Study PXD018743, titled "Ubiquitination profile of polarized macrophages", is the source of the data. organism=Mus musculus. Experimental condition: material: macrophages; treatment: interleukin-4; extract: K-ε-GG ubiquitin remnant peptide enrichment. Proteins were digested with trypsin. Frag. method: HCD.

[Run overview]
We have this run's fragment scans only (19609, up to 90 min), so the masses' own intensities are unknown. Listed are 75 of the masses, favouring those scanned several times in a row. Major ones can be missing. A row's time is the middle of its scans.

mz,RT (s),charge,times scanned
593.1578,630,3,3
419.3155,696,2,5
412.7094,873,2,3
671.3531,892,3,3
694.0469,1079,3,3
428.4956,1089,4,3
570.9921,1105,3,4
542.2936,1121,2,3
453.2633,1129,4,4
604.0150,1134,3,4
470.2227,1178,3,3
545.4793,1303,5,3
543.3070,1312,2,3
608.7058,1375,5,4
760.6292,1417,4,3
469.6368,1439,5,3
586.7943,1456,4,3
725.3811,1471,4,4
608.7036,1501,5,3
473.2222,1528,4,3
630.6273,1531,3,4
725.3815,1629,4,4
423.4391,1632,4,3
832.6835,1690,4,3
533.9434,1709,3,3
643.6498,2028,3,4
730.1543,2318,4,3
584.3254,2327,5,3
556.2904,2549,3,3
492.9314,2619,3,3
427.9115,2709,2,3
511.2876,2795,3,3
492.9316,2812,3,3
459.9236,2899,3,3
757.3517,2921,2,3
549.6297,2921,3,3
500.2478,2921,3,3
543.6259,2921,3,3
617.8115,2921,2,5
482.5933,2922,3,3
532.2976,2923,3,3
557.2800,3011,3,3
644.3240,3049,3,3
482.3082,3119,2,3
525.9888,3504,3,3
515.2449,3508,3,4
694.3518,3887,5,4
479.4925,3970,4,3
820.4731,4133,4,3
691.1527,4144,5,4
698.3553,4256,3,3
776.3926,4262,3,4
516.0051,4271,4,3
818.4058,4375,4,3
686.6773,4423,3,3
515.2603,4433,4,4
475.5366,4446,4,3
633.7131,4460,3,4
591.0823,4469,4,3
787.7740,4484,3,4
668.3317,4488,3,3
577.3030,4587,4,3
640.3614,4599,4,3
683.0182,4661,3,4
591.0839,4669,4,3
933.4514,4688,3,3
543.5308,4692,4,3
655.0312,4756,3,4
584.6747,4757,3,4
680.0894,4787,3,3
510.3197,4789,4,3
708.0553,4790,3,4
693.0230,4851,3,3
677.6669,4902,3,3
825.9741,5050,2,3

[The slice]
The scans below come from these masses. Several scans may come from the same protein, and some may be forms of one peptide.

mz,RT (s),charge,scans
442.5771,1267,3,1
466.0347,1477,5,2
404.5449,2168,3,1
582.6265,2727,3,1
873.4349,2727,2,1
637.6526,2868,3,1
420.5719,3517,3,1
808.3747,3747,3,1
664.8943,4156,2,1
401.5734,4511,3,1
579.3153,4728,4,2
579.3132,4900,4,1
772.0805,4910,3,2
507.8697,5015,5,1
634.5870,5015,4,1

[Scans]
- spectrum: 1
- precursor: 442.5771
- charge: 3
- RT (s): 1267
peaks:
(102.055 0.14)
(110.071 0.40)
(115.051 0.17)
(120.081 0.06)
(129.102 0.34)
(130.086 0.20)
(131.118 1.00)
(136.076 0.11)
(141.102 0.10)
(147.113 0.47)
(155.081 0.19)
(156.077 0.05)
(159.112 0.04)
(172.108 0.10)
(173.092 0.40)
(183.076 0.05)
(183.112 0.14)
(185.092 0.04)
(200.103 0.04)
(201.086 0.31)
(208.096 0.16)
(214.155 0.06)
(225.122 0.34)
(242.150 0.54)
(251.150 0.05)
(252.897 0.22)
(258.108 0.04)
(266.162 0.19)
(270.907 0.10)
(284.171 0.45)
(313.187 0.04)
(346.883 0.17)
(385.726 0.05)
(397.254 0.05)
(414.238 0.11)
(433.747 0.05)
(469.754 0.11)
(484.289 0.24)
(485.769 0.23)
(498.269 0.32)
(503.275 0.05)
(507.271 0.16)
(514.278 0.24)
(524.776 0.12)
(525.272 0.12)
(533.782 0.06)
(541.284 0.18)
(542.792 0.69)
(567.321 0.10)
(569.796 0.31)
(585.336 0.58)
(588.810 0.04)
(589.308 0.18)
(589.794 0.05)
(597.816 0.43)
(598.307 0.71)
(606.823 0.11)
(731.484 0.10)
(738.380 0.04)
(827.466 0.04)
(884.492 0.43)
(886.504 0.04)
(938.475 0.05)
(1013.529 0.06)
Matched peaks:
m/z 147.113: y1 +K
m/z 284.171: y2 +H
m/z 397.254: y3 +L
m/z 484.289: y4 +S
m/z 585.336: y5 +T
m/z 827.466: y6 +K[+114.0429]
m/z 414.238: y6++
m/z 884.492: y7 +G
m/z 1013.529: y8 +E
m/z 507.271: y8++
m/z 542.792: y9++ +A
m/z 606.823: y10++ +Q
m/z 242.150: b2 +LQ
m/z 313.187: b3 +A
m/z 129.102: y1-H2O
m/z 130.086: y1-NH3
m/z 266.162: y2-H2O
m/z 567.321: y5-H2O
m/z 433.747: y7-H2O++
m/z 498.269: y8-H2O++
m/z 533.782: y9-H2O++
m/z 597.816: y10-H2O++
m/z 598.307: y10-NH3++
m/z 225.122: b2-NH3
m/z 214.155: a2
m/z 172.108: int. QA-CO
m/z 173.092: int. AE-CO
m/z 183.076: int. AE-H2O
m/z 200.103: int. QA
m/z 201.086: int. AE
m/z 251.150: int. LH
m/z 258.108: int. AEG
m/z 102.055: imm. E
m/z 110.071: imm. H
Peptide candidates:
#1 LQAEGK[+114.0429]TSLHK (0.99)

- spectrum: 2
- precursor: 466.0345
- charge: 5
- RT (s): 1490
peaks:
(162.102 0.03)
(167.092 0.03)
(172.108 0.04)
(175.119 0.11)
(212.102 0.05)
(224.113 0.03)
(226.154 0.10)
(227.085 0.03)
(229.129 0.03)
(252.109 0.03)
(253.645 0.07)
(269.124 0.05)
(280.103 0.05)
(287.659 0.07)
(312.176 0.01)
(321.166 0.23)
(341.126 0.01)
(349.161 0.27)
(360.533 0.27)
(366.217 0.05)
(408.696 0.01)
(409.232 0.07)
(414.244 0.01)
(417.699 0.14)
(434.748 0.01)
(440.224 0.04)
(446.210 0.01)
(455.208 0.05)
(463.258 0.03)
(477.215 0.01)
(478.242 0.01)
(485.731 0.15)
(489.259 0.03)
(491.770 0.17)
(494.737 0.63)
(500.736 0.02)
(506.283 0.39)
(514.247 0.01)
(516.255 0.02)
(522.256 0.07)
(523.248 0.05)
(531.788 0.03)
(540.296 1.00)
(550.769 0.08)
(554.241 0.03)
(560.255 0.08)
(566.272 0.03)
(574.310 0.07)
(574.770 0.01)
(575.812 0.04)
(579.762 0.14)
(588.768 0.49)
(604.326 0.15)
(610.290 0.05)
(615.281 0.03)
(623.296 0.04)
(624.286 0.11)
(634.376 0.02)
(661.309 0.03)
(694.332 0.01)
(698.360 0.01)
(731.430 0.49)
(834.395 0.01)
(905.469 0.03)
Matched peaks: none made
Peptide candidates: no peptide assigned

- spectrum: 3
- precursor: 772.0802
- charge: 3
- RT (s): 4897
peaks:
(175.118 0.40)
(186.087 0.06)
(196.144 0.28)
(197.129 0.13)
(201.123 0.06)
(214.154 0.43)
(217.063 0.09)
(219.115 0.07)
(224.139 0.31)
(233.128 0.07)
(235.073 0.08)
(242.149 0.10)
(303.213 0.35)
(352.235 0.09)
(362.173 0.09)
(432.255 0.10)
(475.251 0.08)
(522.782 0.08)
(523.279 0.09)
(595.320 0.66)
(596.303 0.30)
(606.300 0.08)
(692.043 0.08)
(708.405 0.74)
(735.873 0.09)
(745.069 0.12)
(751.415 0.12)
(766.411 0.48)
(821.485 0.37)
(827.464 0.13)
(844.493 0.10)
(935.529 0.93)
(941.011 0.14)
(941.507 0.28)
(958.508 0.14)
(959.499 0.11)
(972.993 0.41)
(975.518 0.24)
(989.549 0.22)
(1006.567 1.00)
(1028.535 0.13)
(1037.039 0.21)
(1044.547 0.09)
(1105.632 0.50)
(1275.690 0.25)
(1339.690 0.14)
Matched peaks:
m/z 175.118: y1 +R
m/z 303.213: y2 +K
m/z 432.255: y3 +E
m/z 595.320: y4 +Y
m/z 708.405: y5 +L
m/z 821.485: y6 +L
m/z 935.529: y7 +N
m/z 1006.567: y8 +A
m/z 1105.632: y9 +V
m/z 1339.690: y11 +SM[+15.9949]
m/z 735.873: y12++ +M
m/z 972.993: y16++
m/z 1037.039: y17++ +K
m/z 242.149: b2 +QI
m/z 844.493: b7
m/z 1028.535: y17-NH3++
m/z 224.139: b2-H2O
m/z 352.235: b3-H2O
m/z 827.464: b7-NH3
m/z 958.508: b8-NH3
m/z 1044.547: b9-H2O
m/z 522.782: b9-H2O++
m/z 596.303: b10-H2O++
m/z 214.154: a2
m/z 766.411: precursor-NH3+++
m/z 186.087: int. AN
m/z 217.063: int. SM[+15.9949]-H2O
m/z 235.073: int. SM[+15.9949]
m/z 475.251: int. PYTL
m/z 523.279: b9-H2O++ isotope
Peptide candidates:
#1 QIKPYTLMSM[+15.9949]VANLLYEKR (0.98)

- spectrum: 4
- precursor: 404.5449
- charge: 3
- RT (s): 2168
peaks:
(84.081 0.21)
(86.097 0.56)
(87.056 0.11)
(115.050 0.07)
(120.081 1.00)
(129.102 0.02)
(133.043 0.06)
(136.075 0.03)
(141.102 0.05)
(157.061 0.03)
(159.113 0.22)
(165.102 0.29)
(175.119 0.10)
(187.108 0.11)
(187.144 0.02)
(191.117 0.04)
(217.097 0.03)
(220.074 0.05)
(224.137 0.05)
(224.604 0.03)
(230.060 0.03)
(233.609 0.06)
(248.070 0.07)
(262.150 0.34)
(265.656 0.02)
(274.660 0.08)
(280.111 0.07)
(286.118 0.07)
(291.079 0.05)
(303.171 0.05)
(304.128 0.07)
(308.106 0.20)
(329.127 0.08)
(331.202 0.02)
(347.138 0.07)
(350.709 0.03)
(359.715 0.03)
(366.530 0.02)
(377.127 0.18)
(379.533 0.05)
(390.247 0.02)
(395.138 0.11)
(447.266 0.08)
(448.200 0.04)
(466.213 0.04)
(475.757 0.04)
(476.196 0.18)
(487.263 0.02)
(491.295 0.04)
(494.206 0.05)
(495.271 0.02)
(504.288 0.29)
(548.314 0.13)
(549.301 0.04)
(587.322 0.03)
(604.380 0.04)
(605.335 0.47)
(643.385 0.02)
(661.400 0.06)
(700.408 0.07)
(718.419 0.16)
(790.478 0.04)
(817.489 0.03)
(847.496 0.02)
Matched peaks:
m/z 175.119: y1 +R
m/z 262.150: y2 +S
m/z 504.288: y3 +K[+114.0429]
m/z 605.335: y4 +T
m/z 303.171: y4++
m/z 718.419: y5 +L
m/z 359.715: y5++
m/z 817.489: y6 +V
m/z 308.106: b2 +FC[+57.0215]
m/z 395.138: b3 +S
m/z 494.206: b4 +V
m/z 487.263: y3-NH3
m/z 587.322: y4-H2O
m/z 700.408: y5-H2O
m/z 350.709: y5-H2O++
m/z 377.127: b3-H2O
m/z 476.196: b4-H2O
m/z 280.111: a2
m/z 466.213: a4
m/z 159.113: int. SV-CO
m/z 187.108: int. SV
m/z 220.074: int. C[+57.0215]S-CO
m/z 230.060: int. C[+57.0215]S-H2O
m/z 248.070: int. C[+57.0215]S
m/z 329.127: int. C[+57.0215]SV-H2O
m/z 347.138: int. C[+57.0215]SV
m/z 86.097: imm. L/I
m/z 120.081: imm. F
m/z 133.043: imm. C(cam)
Peptide candidates:
#1 FC[+57.0215]SVLTK[+114.0429]SR (0.99)

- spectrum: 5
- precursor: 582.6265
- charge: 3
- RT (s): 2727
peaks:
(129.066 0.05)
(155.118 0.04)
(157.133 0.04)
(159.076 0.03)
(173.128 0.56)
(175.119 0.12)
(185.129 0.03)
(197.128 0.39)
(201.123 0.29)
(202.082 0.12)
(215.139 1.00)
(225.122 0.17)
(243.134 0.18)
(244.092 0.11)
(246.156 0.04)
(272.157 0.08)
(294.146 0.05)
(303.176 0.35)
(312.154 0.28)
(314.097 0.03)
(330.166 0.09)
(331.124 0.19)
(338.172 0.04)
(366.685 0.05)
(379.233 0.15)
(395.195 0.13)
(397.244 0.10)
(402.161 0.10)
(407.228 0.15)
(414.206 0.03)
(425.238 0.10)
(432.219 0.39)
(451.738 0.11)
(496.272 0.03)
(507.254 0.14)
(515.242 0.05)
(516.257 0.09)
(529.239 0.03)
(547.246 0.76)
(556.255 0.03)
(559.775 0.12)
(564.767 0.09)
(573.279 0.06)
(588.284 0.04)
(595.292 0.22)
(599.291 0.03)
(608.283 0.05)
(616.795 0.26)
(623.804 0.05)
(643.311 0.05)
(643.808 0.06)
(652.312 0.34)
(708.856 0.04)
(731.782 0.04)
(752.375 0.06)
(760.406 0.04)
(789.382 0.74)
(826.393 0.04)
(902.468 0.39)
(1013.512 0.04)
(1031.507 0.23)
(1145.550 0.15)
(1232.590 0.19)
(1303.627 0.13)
Matched peaks:
m/z 175.119: y1 +R
m/z 246.156: y2 +A
m/z 303.176: y3 +G
m/z 432.219: y4 +E
m/z 547.246: y5 +D
m/z 789.382: y6 +K[+114.0429]
m/z 395.195: y6++
m/z 902.468: y7 +L
m/z 451.738: y7++
m/z 1031.507: y8 +E
m/z 516.257: y8++
m/z 1145.550: y9 +N
m/z 573.279: y9++
m/z 1232.590: y10 +S
m/z 616.795: y10++
m/z 1303.627: y11 +A
m/z 652.312: y11++
m/z 708.856: y12++ +L
m/z 752.375: y13++ +S
m/z 243.134: b2 +EL
m/z 330.166: b3 +S
m/z 414.206: y4-H2O
m/z 529.239: y5-H2O
m/z 507.254: y8-H2O++
m/z 564.767: y9-NH3++
m/z 608.283: y10-NH3++
m/z 643.311: y11-H2O++
m/z 225.122: b2-H2O
m/z 312.154: b3-H2O
m/z 425.238: b4-H2O
m/z 496.272: b5-H2O
m/z 826.393: b8-H2O
m/z 215.139: a2
m/z 129.066: int. GA
m/z 157.133: int. LA-CO
m/z 159.076: int. AS
m/z 173.128: int. LS-CO
m/z 185.129: int. LA
m/z 201.123: int. LS
m/z 202.082: int. SN
m/z 244.092: int. NE
m/z 272.157: int. SLA
m/z 331.124: int. SNE
m/z 402.161: int. ASNE
m/z 643.808: y11-H2O++ isotope
Peptide candidates:
#1 ELSLASNELK[+114.0429]DEGAR (0.99)

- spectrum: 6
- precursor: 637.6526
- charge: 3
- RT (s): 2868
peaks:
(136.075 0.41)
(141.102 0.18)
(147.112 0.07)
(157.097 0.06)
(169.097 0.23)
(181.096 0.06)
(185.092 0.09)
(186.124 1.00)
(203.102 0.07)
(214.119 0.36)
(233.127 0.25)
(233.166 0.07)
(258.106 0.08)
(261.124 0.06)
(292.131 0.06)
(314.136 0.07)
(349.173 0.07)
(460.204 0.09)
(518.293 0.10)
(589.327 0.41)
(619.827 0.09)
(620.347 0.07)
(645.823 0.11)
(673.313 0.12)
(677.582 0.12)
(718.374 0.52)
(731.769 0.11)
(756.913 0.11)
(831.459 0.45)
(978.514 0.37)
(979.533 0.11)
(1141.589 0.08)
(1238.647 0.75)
Matched peaks:
m/z 147.112: y1 +K
m/z 518.293: y3 +K[+114.0429]E
m/z 589.327: y4 +A
m/z 718.374: y5 +E
m/z 831.459: y6 +I
m/z 978.514: y7 +F
m/z 1141.589: y8 +Y
m/z 1238.647: y9 +P
m/z 619.827: y9++
m/z 214.119: b2 +NV
m/z 673.313: b6
m/z 186.124: a2
m/z 185.092: int. TT-H2O
m/z 203.102: int. TT
m/z 233.127: int. PY-CO
m/z 258.106: int. EQ
m/z 261.124: int. PY
m/z 460.204: int. TTEQ
m/z 136.075: imm. Y
Peptide candidates:
#1 NVTTEQPYFIEAK[+114.0429]EK (0.99)

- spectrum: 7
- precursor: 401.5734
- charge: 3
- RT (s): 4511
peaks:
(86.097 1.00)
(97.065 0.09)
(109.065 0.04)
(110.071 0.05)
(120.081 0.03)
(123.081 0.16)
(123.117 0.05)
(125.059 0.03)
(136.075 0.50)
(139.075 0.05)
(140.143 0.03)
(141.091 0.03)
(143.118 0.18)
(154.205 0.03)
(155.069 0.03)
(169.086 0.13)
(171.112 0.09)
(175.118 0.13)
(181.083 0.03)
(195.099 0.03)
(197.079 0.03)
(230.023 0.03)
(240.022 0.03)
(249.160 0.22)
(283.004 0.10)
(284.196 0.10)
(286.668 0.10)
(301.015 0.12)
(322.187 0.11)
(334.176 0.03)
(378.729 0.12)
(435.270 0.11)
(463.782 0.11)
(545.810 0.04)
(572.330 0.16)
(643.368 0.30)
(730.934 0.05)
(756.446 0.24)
Matched peaks:
m/z 175.118: y1 +R
m/z 435.270: y3 +FL
m/z 572.330: y4 +H
m/z 286.668: y4++
m/z 643.368: y5 +A
m/z 322.187: y5++
m/z 756.446: y6 +L
m/z 378.729: y6++
m/z 463.782: y8++ +GI
m/z 334.176: b3 +LYG
m/z 249.160: a2
m/z 143.118: int. GI-CO
m/z 171.112: int. GI
m/z 284.196: int. GIL
m/z 86.097: imm. L/I
m/z 110.071: imm. H
m/z 120.081: imm. F
m/z 136.075: imm. Y
Peptide candidates:
#1 LYGILAHFLR (0.99)

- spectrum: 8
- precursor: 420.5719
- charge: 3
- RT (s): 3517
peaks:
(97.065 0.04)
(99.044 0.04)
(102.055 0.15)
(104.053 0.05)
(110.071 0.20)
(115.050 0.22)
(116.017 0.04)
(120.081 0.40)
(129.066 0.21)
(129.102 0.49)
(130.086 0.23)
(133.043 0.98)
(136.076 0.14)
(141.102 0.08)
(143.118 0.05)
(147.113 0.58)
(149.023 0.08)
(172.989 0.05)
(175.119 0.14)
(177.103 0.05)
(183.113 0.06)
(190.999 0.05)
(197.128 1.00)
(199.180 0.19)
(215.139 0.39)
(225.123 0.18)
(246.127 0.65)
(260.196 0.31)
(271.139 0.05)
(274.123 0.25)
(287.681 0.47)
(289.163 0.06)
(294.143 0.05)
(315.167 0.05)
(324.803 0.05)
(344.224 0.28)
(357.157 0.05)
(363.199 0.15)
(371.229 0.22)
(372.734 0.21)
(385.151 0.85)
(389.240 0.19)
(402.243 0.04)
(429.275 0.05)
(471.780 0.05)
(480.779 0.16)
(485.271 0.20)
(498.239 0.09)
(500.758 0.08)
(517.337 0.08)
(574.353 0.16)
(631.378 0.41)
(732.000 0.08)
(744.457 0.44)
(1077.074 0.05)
Matched peaks:
m/z 147.113: y1 +K
m/z 260.196: y2 +L
m/z 389.240: y3 +E
m/z 631.378: y4 +K[+114.0429]
m/z 744.457: y5 +L
m/z 372.734: y5++
m/z 429.275: y6++ +L
m/z 500.758: b7++
m/z 129.102: y1-H2O
m/z 130.086: y1-NH3
m/z 371.229: y3-H2O
m/z 225.123: b2-H2O
m/z 385.151: b3-H2O
m/z 498.239: b4-H2O
m/z 102.055: a1
m/z 215.139: a2
m/z 485.271: int. LK[+114.0429]E
m/z 133.043: imm. C(cam)
Peptide candidates:
#1 EIC[+57.0215]LLK[+114.0429]ELK (0.99)

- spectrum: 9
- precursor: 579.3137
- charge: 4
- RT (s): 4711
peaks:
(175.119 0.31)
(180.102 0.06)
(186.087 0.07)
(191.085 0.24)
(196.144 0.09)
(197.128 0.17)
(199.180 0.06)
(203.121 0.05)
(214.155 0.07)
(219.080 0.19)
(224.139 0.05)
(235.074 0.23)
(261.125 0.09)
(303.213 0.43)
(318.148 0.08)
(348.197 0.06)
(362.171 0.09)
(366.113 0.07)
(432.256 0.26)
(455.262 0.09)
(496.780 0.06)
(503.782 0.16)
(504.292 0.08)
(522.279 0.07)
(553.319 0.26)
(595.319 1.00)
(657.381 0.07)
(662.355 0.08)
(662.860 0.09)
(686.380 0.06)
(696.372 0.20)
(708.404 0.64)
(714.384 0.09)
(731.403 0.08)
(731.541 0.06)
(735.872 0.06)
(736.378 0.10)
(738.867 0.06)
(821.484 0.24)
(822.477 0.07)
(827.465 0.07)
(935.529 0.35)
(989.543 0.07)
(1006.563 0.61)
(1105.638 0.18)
The same neutral mass as scan 3, in a different charge state, but 3 min earlier. A modification may sit on another residue here, which would move the fragments between the two sites. Recurring here: that scan's y3, y4, y5, y6, y7, y8, y9 and y12++.
Matched peaks:
m/z 175.119: y1 +R
m/z 303.213: y2 +K
m/z 432.256: y3 +E
m/z 595.319: y4 +Y
m/z 708.404: y5 +L
m/z 821.484: y6 +L
m/z 935.529: y7 +N
m/z 1006.563: y8 +A
m/z 503.782: y8++
m/z 1105.638: y9 +V
m/z 553.319: y9++
m/z 662.355: y11++ +SM
m/z 735.872: y12++ +M[+15.9949]
m/z 731.403: b6
m/z 989.543: y8-NH3
m/z 224.139: b2-H2O
m/z 714.384: b6-NH3
m/z 827.465: b7-NH3
m/z 738.867: b13-NH3++
m/z 214.155: a2
m/z 186.087: int. AN
m/z 191.085: int. SM-CO
m/z 219.080: int. SM
m/z 235.074: int. M[+15.9949]S
m/z 261.125: int. PY
m/z 318.148: int. SMV
m/z 362.171: int. PYT
m/z 366.113: int. M[+15.9949]SM
m/z 662.860: y11++ isotope
m/z 736.378: y12++ isotope
Peptide candidates:
#1 QIKPYTLM[+15.9949]SMVANLLYEKR (0.95)

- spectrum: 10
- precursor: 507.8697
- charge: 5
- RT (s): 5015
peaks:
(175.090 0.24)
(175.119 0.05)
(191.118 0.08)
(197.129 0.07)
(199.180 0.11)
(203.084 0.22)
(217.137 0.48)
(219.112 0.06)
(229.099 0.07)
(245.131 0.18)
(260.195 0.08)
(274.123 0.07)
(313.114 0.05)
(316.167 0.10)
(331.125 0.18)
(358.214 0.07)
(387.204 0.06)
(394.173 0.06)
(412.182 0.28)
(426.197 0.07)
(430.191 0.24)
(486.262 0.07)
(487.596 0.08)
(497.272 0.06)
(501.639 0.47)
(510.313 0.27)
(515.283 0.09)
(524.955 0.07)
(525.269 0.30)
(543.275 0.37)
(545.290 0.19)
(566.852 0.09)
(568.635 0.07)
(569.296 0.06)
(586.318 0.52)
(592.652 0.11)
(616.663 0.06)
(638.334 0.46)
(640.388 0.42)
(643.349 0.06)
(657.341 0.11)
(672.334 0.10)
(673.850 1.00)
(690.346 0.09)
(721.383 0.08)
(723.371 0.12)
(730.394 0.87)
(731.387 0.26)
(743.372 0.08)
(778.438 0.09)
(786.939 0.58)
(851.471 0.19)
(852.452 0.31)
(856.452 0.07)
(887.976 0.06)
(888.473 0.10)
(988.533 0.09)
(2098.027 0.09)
Matched peaks:
m/z 260.195: y2 +LK
m/z 586.318: y5 +PDN
m/z 723.371: y6 +H
m/z 851.471: y7 +K
m/z 988.533: y8 +H
m/z 545.290: y9++ +T
m/z 638.334: y10++ +W
m/z 673.850: y11++ +A
m/z 730.394: y12++ +L
m/z 786.939: y13++ +L
m/z 524.955: y13+++
m/z 852.452: y14++ +M
m/z 568.635: y14+++
m/z 887.976: y15++ +A
m/z 430.191: b5
m/z 543.275: b6 +L
m/z 690.346: b7 +F
m/z 569.296: y5-NH3
m/z 486.262: y8-NH3++
m/z 721.383: y12-H2O++
m/z 778.438: y13-NH3++
m/z 412.182: b5-H2O
m/z 525.269: b6-H2O
m/z 672.334: b7-H2O
m/z 743.372: b8-H2O
m/z 515.283: a6
m/z 175.090: int. AM-CO
m/z 191.118: int. FA-CO
m/z 203.084: int. AM
m/z 217.137: int. ML-CO
m/z 219.112: int. FA
m/z 245.131: int. ML
m/z 274.123: int. AAM
m/z 316.167: int. AML
m/z 331.125: int. GTGD
m/z 358.214: int. MLL
m/z 387.204: int. AAML
m/z 888.473: y15++ isotope
Peptide candidates:
#1 VGTGDLFAAMLLAWTHKHPDNLK (0.99)

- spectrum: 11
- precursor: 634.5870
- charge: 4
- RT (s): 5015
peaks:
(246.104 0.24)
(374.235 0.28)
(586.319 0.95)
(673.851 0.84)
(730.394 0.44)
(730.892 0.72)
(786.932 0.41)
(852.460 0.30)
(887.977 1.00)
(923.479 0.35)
The same neutral mass as scan 10, in a different charge state and at about the same time. Shared peaks include that scan's y5, y11++, y12++, y13++, y14++ and y15++.
Matched peaks:
m/z 374.235: y3 +NLK
m/z 586.319: y5 +PD
m/z 673.851: y11++
m/z 730.394: y12++ +L
m/z 786.932: y13++ +L
m/z 852.460: y14++ +M
m/z 887.977: y15++ +A
m/z 923.479: y16++ +A
m/z 730.892: y12++ isotope
Peptide candidates:
#1 VGTGDLFAAMLLAWTHKHPDNLK (0.90)

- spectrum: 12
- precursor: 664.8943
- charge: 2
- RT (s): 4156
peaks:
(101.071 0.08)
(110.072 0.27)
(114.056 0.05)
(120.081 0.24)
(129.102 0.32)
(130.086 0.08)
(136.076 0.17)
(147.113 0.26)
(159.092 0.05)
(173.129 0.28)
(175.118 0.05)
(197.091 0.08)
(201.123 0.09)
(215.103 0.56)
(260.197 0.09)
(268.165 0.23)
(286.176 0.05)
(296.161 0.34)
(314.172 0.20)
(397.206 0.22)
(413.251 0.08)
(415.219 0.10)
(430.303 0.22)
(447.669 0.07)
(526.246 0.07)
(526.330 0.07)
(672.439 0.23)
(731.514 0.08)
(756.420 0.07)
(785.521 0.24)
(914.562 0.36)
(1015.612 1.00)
Matched peaks:
m/z 147.113: y1 +K
m/z 260.197: y2 +L
m/z 430.303: y4 +AV
m/z 672.439: y5 +K[+114.0429]
m/z 785.521: y6 +L
m/z 914.562: y7 +E
m/z 1015.612: y8 +T
m/z 114.056: b1 +[+42.0106]-A
m/z 215.103: b2 +T
m/z 314.172: b3 +V
m/z 415.219: b4 +T
m/z 129.102: y1-H2O
m/z 130.086: y1-NH3
m/z 197.091: b2-H2O
m/z 296.161: b3-H2O
m/z 397.206: b4-H2O
m/z 526.246: b5-H2O
m/z 286.176: a3
m/z 173.129: int. TV-CO
m/z 201.123: int. TV
m/z 413.251: int. K[+114.0429]AV
Peptide candidates:
#1 [+42.0106]-ATVTELK[+114.0429]AVLK (0.99)

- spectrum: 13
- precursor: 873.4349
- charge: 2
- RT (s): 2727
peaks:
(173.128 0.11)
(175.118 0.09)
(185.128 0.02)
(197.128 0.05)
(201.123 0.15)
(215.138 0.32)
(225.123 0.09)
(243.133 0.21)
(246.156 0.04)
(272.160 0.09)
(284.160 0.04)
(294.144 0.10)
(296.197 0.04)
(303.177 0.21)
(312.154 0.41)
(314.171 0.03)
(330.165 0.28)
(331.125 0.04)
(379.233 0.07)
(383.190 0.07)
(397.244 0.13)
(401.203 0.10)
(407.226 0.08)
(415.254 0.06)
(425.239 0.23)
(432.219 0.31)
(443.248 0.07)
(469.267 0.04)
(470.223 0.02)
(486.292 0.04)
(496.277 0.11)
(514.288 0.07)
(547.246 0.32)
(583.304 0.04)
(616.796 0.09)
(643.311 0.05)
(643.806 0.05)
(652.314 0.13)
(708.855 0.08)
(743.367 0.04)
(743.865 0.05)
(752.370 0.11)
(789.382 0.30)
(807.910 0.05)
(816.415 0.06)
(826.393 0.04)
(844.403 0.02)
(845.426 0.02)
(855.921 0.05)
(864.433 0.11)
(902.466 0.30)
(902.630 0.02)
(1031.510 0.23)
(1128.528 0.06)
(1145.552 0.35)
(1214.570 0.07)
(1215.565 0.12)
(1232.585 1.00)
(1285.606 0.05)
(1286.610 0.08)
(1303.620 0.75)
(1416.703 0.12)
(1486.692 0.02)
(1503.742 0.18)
The same neutral mass as scan 5, in a different charge state and at about the same time. The peaks in common include scan 5's y8, y9, y10, y10++, y11, y11++, y12++ and y13++.
Matched peaks:
m/z 175.118: y1 +R
m/z 246.156: y2 +A
m/z 303.177: y3 +G
m/z 432.219: y4 +E
m/z 547.246: y5 +D
m/z 789.382: y6 +K[+114.0429]
m/z 902.466: y7 +L
m/z 1031.510: y8 +E
m/z 1145.552: y9 +N
m/z 1232.585: y10 +S
m/z 616.796: y10++
m/z 1303.620: y11 +A
m/z 652.314: y11++
m/z 1416.703: y12 +L
m/z 708.855: y12++
m/z 1503.742: y13 +S
m/z 752.370: y13++
m/z 243.133: b2 +EL
m/z 330.165: b3 +S
m/z 443.248: b4 +L
m/z 514.288: b5 +A
m/z 844.403: b8 +SNE
m/z 1128.528: y9-NH3
m/z 1214.570: y10-H2O
m/z 1215.565: y10-NH3
m/z 1285.606: y11-H2O
m/z 643.311: y11-H2O++
m/z 643.806: y11-NH3++
m/z 743.367: y13-H2O++
m/z 743.865: y13-NH3++
m/z 225.123: b2-H2O
m/z 312.154: b3-H2O
m/z 425.239: b4-H2O
m/z 496.277: b5-H2O
m/z 583.304: b6-H2O
m/z 826.393: b8-H2O
m/z 215.138: a2
m/z 415.254: a4
m/z 486.292: a5
m/z 864.433: precursor-H2O++
m/z 173.128: int. LS-CO
m/z 185.128: int. LA
m/z 201.123: int. LS
m/z 272.160: int. SLA
m/z 331.125: int. SNE
m/z 1286.610: y11-H2O isotope
Peptide candidates:
#1 ELSLASNELK[+114.0429]DEGAR (0.99)

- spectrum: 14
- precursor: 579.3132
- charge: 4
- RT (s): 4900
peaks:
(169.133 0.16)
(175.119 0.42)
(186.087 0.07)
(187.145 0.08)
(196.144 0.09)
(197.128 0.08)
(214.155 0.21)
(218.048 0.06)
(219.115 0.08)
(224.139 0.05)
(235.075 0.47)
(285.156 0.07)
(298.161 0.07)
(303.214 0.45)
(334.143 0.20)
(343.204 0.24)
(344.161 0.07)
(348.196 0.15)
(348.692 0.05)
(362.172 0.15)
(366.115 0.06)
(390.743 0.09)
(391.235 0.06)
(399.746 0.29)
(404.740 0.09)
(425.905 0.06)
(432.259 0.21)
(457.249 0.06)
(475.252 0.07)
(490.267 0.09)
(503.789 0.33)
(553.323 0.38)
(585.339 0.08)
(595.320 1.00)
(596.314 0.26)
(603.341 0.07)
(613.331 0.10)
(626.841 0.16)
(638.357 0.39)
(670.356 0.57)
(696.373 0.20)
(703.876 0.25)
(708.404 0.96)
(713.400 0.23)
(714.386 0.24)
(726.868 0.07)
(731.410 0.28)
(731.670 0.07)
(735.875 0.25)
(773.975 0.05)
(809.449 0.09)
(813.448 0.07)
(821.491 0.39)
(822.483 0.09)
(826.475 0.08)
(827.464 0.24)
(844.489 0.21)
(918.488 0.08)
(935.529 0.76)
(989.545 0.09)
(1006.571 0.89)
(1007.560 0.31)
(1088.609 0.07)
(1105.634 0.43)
The same precursor as scan 9, but 3 min later. A modification may sit on another residue here, which would move the fragments between the two sites. Shared peaks include scan 9's y5, y6, y7, y8, y8++, y9, y9++ and y12++.
Matched peaks:
m/z 175.119: y1 +R
m/z 303.214: y2 +K
m/z 432.259: y3 +E
m/z 595.320: y4 +Y
m/z 298.161: y4++
m/z 708.404: y5 +L
m/z 821.491: y6 +L
m/z 935.529: y7 +N
m/z 1006.571: y8 +A
m/z 503.789: y8++
m/z 1105.634: y9 +V
m/z 553.323: y9++
m/z 626.841: y10++ +M[+15.9949]
m/z 670.356: y11++ +S
m/z 735.875: y12++ +M
m/z 731.410: b6
m/z 844.489: b7 +L
m/z 989.545: y8-NH3
m/z 1088.609: y9-NH3
m/z 638.357: y11-CH4SO++
m/z 703.876: y12-CH4SO++
m/z 726.868: y12-H2O++
m/z 224.139: b2-H2O
m/z 613.331: b5-NH3
m/z 713.400: b6-H2O
m/z 714.386: b6-NH3
m/z 826.475: b7-H2O
m/z 827.464: b7-NH3
m/z 214.155: a2
m/z 186.087: int. AN
m/z 235.075: int. SM[+15.9949]
m/z 285.156: int. VAN
m/z 334.143: int. SM[+15.9949]V
m/z 344.161: int. PYT-H2O
m/z 362.172: int. PYT
m/z 366.115: int. MSM[+15.9949]
m/z 475.252: int. PYTL
m/z 490.267: int. KPYT
Peptide candidates:
#1 QIKPYTLMSM[+15.9949]VANLLYEKR (0.99)

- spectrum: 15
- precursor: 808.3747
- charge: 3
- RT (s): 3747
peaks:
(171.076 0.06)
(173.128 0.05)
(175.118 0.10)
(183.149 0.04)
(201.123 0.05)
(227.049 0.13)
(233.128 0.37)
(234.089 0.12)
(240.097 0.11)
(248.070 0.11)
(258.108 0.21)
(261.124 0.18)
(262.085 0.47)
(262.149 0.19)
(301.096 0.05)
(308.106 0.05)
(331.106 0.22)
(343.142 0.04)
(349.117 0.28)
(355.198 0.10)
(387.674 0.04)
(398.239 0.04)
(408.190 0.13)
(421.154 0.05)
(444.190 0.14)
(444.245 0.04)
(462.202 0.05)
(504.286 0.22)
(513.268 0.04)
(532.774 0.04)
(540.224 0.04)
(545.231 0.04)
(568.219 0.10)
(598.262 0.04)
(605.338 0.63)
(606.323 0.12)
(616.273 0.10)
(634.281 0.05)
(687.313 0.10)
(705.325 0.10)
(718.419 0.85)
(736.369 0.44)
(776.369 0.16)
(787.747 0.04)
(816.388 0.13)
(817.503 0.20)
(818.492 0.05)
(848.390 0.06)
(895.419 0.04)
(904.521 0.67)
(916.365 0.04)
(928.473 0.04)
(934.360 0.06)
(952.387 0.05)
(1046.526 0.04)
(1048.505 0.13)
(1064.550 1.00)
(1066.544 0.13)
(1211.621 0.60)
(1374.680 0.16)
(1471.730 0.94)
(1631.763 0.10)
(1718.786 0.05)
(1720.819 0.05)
Against scan 4, this peptide measures about 1211.49 Da heavier. Shared peaks include scan 4's y1, y2, y3, y4, y5 and y6.
Matched peaks:
m/z 175.118: y1 +R
m/z 262.149: y2 +S
m/z 504.286: y3 +K[+114.0429]
m/z 605.338: y4 +T
m/z 718.419: y5 +L
m/z 817.503: y6 +V
m/z 904.521: y7 +S
m/z 1064.550: y8 +C[+57.0215]
m/z 532.774: y8++
m/z 1211.621: y9 +F
m/z 606.323: y9++
m/z 1374.680: y10 +Y
m/z 1471.730: y11 +P
m/z 736.369: y11++
m/z 1631.763: y12 +C[+57.0215]
m/z 816.388: y12++
m/z 1718.786: y13 +S
m/z 895.419: y14++ +A
m/z 262.085: b2 +TC[+57.0215]
m/z 349.117: b3 +S
m/z 462.202: b4 +L
m/z 634.281: b6 +TA
m/z 705.325: b7 +A
m/z 952.387: b9 +SC[+57.0215]
m/z 444.245: y7-NH3++
m/z 1046.526: y8-H2O
m/z 331.106: b3-H2O
m/z 444.190: b4-H2O
m/z 545.231: b5-H2O
m/z 616.273: b6-H2O
m/z 687.313: b7-H2O
m/z 934.360: b9-H2O
m/z 234.089: a2
m/z 173.128: int. SL-CO
m/z 201.123: int. SL
m/z 233.128: int. PY-CO
m/z 248.070: int. C[+57.0215]S
m/z 261.124: int. PY
m/z 308.106: int. FC[+57.0215]
m/z 408.190: int. PYF
m/z 421.154: int. C[+57.0215]PY
m/z 568.219: int. C[+57.0215]PYF
Peptide candidates:
#1 TC[+57.0215]SLTAASC[+57.0215]PYFC[+57.0215]SVLTK[+114.0429]SR (0.99)

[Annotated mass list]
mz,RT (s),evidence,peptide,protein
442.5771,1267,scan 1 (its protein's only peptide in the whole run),LQAEGK[+114.0429]TSLHK,Def6 (rests on one peptide)
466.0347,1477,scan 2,unlabelled,-
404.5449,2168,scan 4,FC[+57.0215]SVLTK[+114.0429]SR,Rnh1
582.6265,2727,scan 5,ELSLASNELK[+114.0429]DEGAR,Rnh1
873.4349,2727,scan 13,ELSLASNELK[+114.0429]DEGAR,Rnh1
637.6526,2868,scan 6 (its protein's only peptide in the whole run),NVTTEQPYFIEAK[+114.0429]EK,Ttc21b (rests on one peptide)
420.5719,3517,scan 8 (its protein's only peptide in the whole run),EIC[+57.0215]LLK[+114.0429]ELK,Cdk5 (rests on one peptide)
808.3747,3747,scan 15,TC[+57.0215]SLTAASC[+57.0215]PYFC[+57.0215]SVLTK[+114.0429]SR,Rnh1
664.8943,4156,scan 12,[+42.0106]-ATVTELK[+114.0429]AVLK,Cep20
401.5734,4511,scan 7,LYGILAHFLR,Cep20
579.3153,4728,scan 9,QIKPYTLM[+15.9949]SMVANLLYEKR,Psmb3
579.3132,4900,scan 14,QIKPYTLMSM[+15.9949]VANLLYEKR,Psmb3
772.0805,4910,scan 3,QIKPYTLMSM[+15.9949]VANLLYEKR,Psmb3
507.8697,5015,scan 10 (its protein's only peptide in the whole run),VGTGDLFAAMLLAWTHKHPDNLK,Pdxk (rests on one peptide)
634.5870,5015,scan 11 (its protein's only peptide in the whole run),VGTGDLFAAMLLAWTHKHPDNLK,Pdxk (rests on one peptide)

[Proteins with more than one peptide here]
- Scans 4, 5, 13 and 15: 3 peptides of Ribonuclease inhibitor (Rnh1, Q91VI7). These scans cover residues 283-297 and 317-336 of its 456 residues.
- Scans 7 and 12: 2 peptides of Centrosomal protein 20 (Cep20, Q9CZS3). These scans cover residues 2-12 and 107-116 of its 174 residues.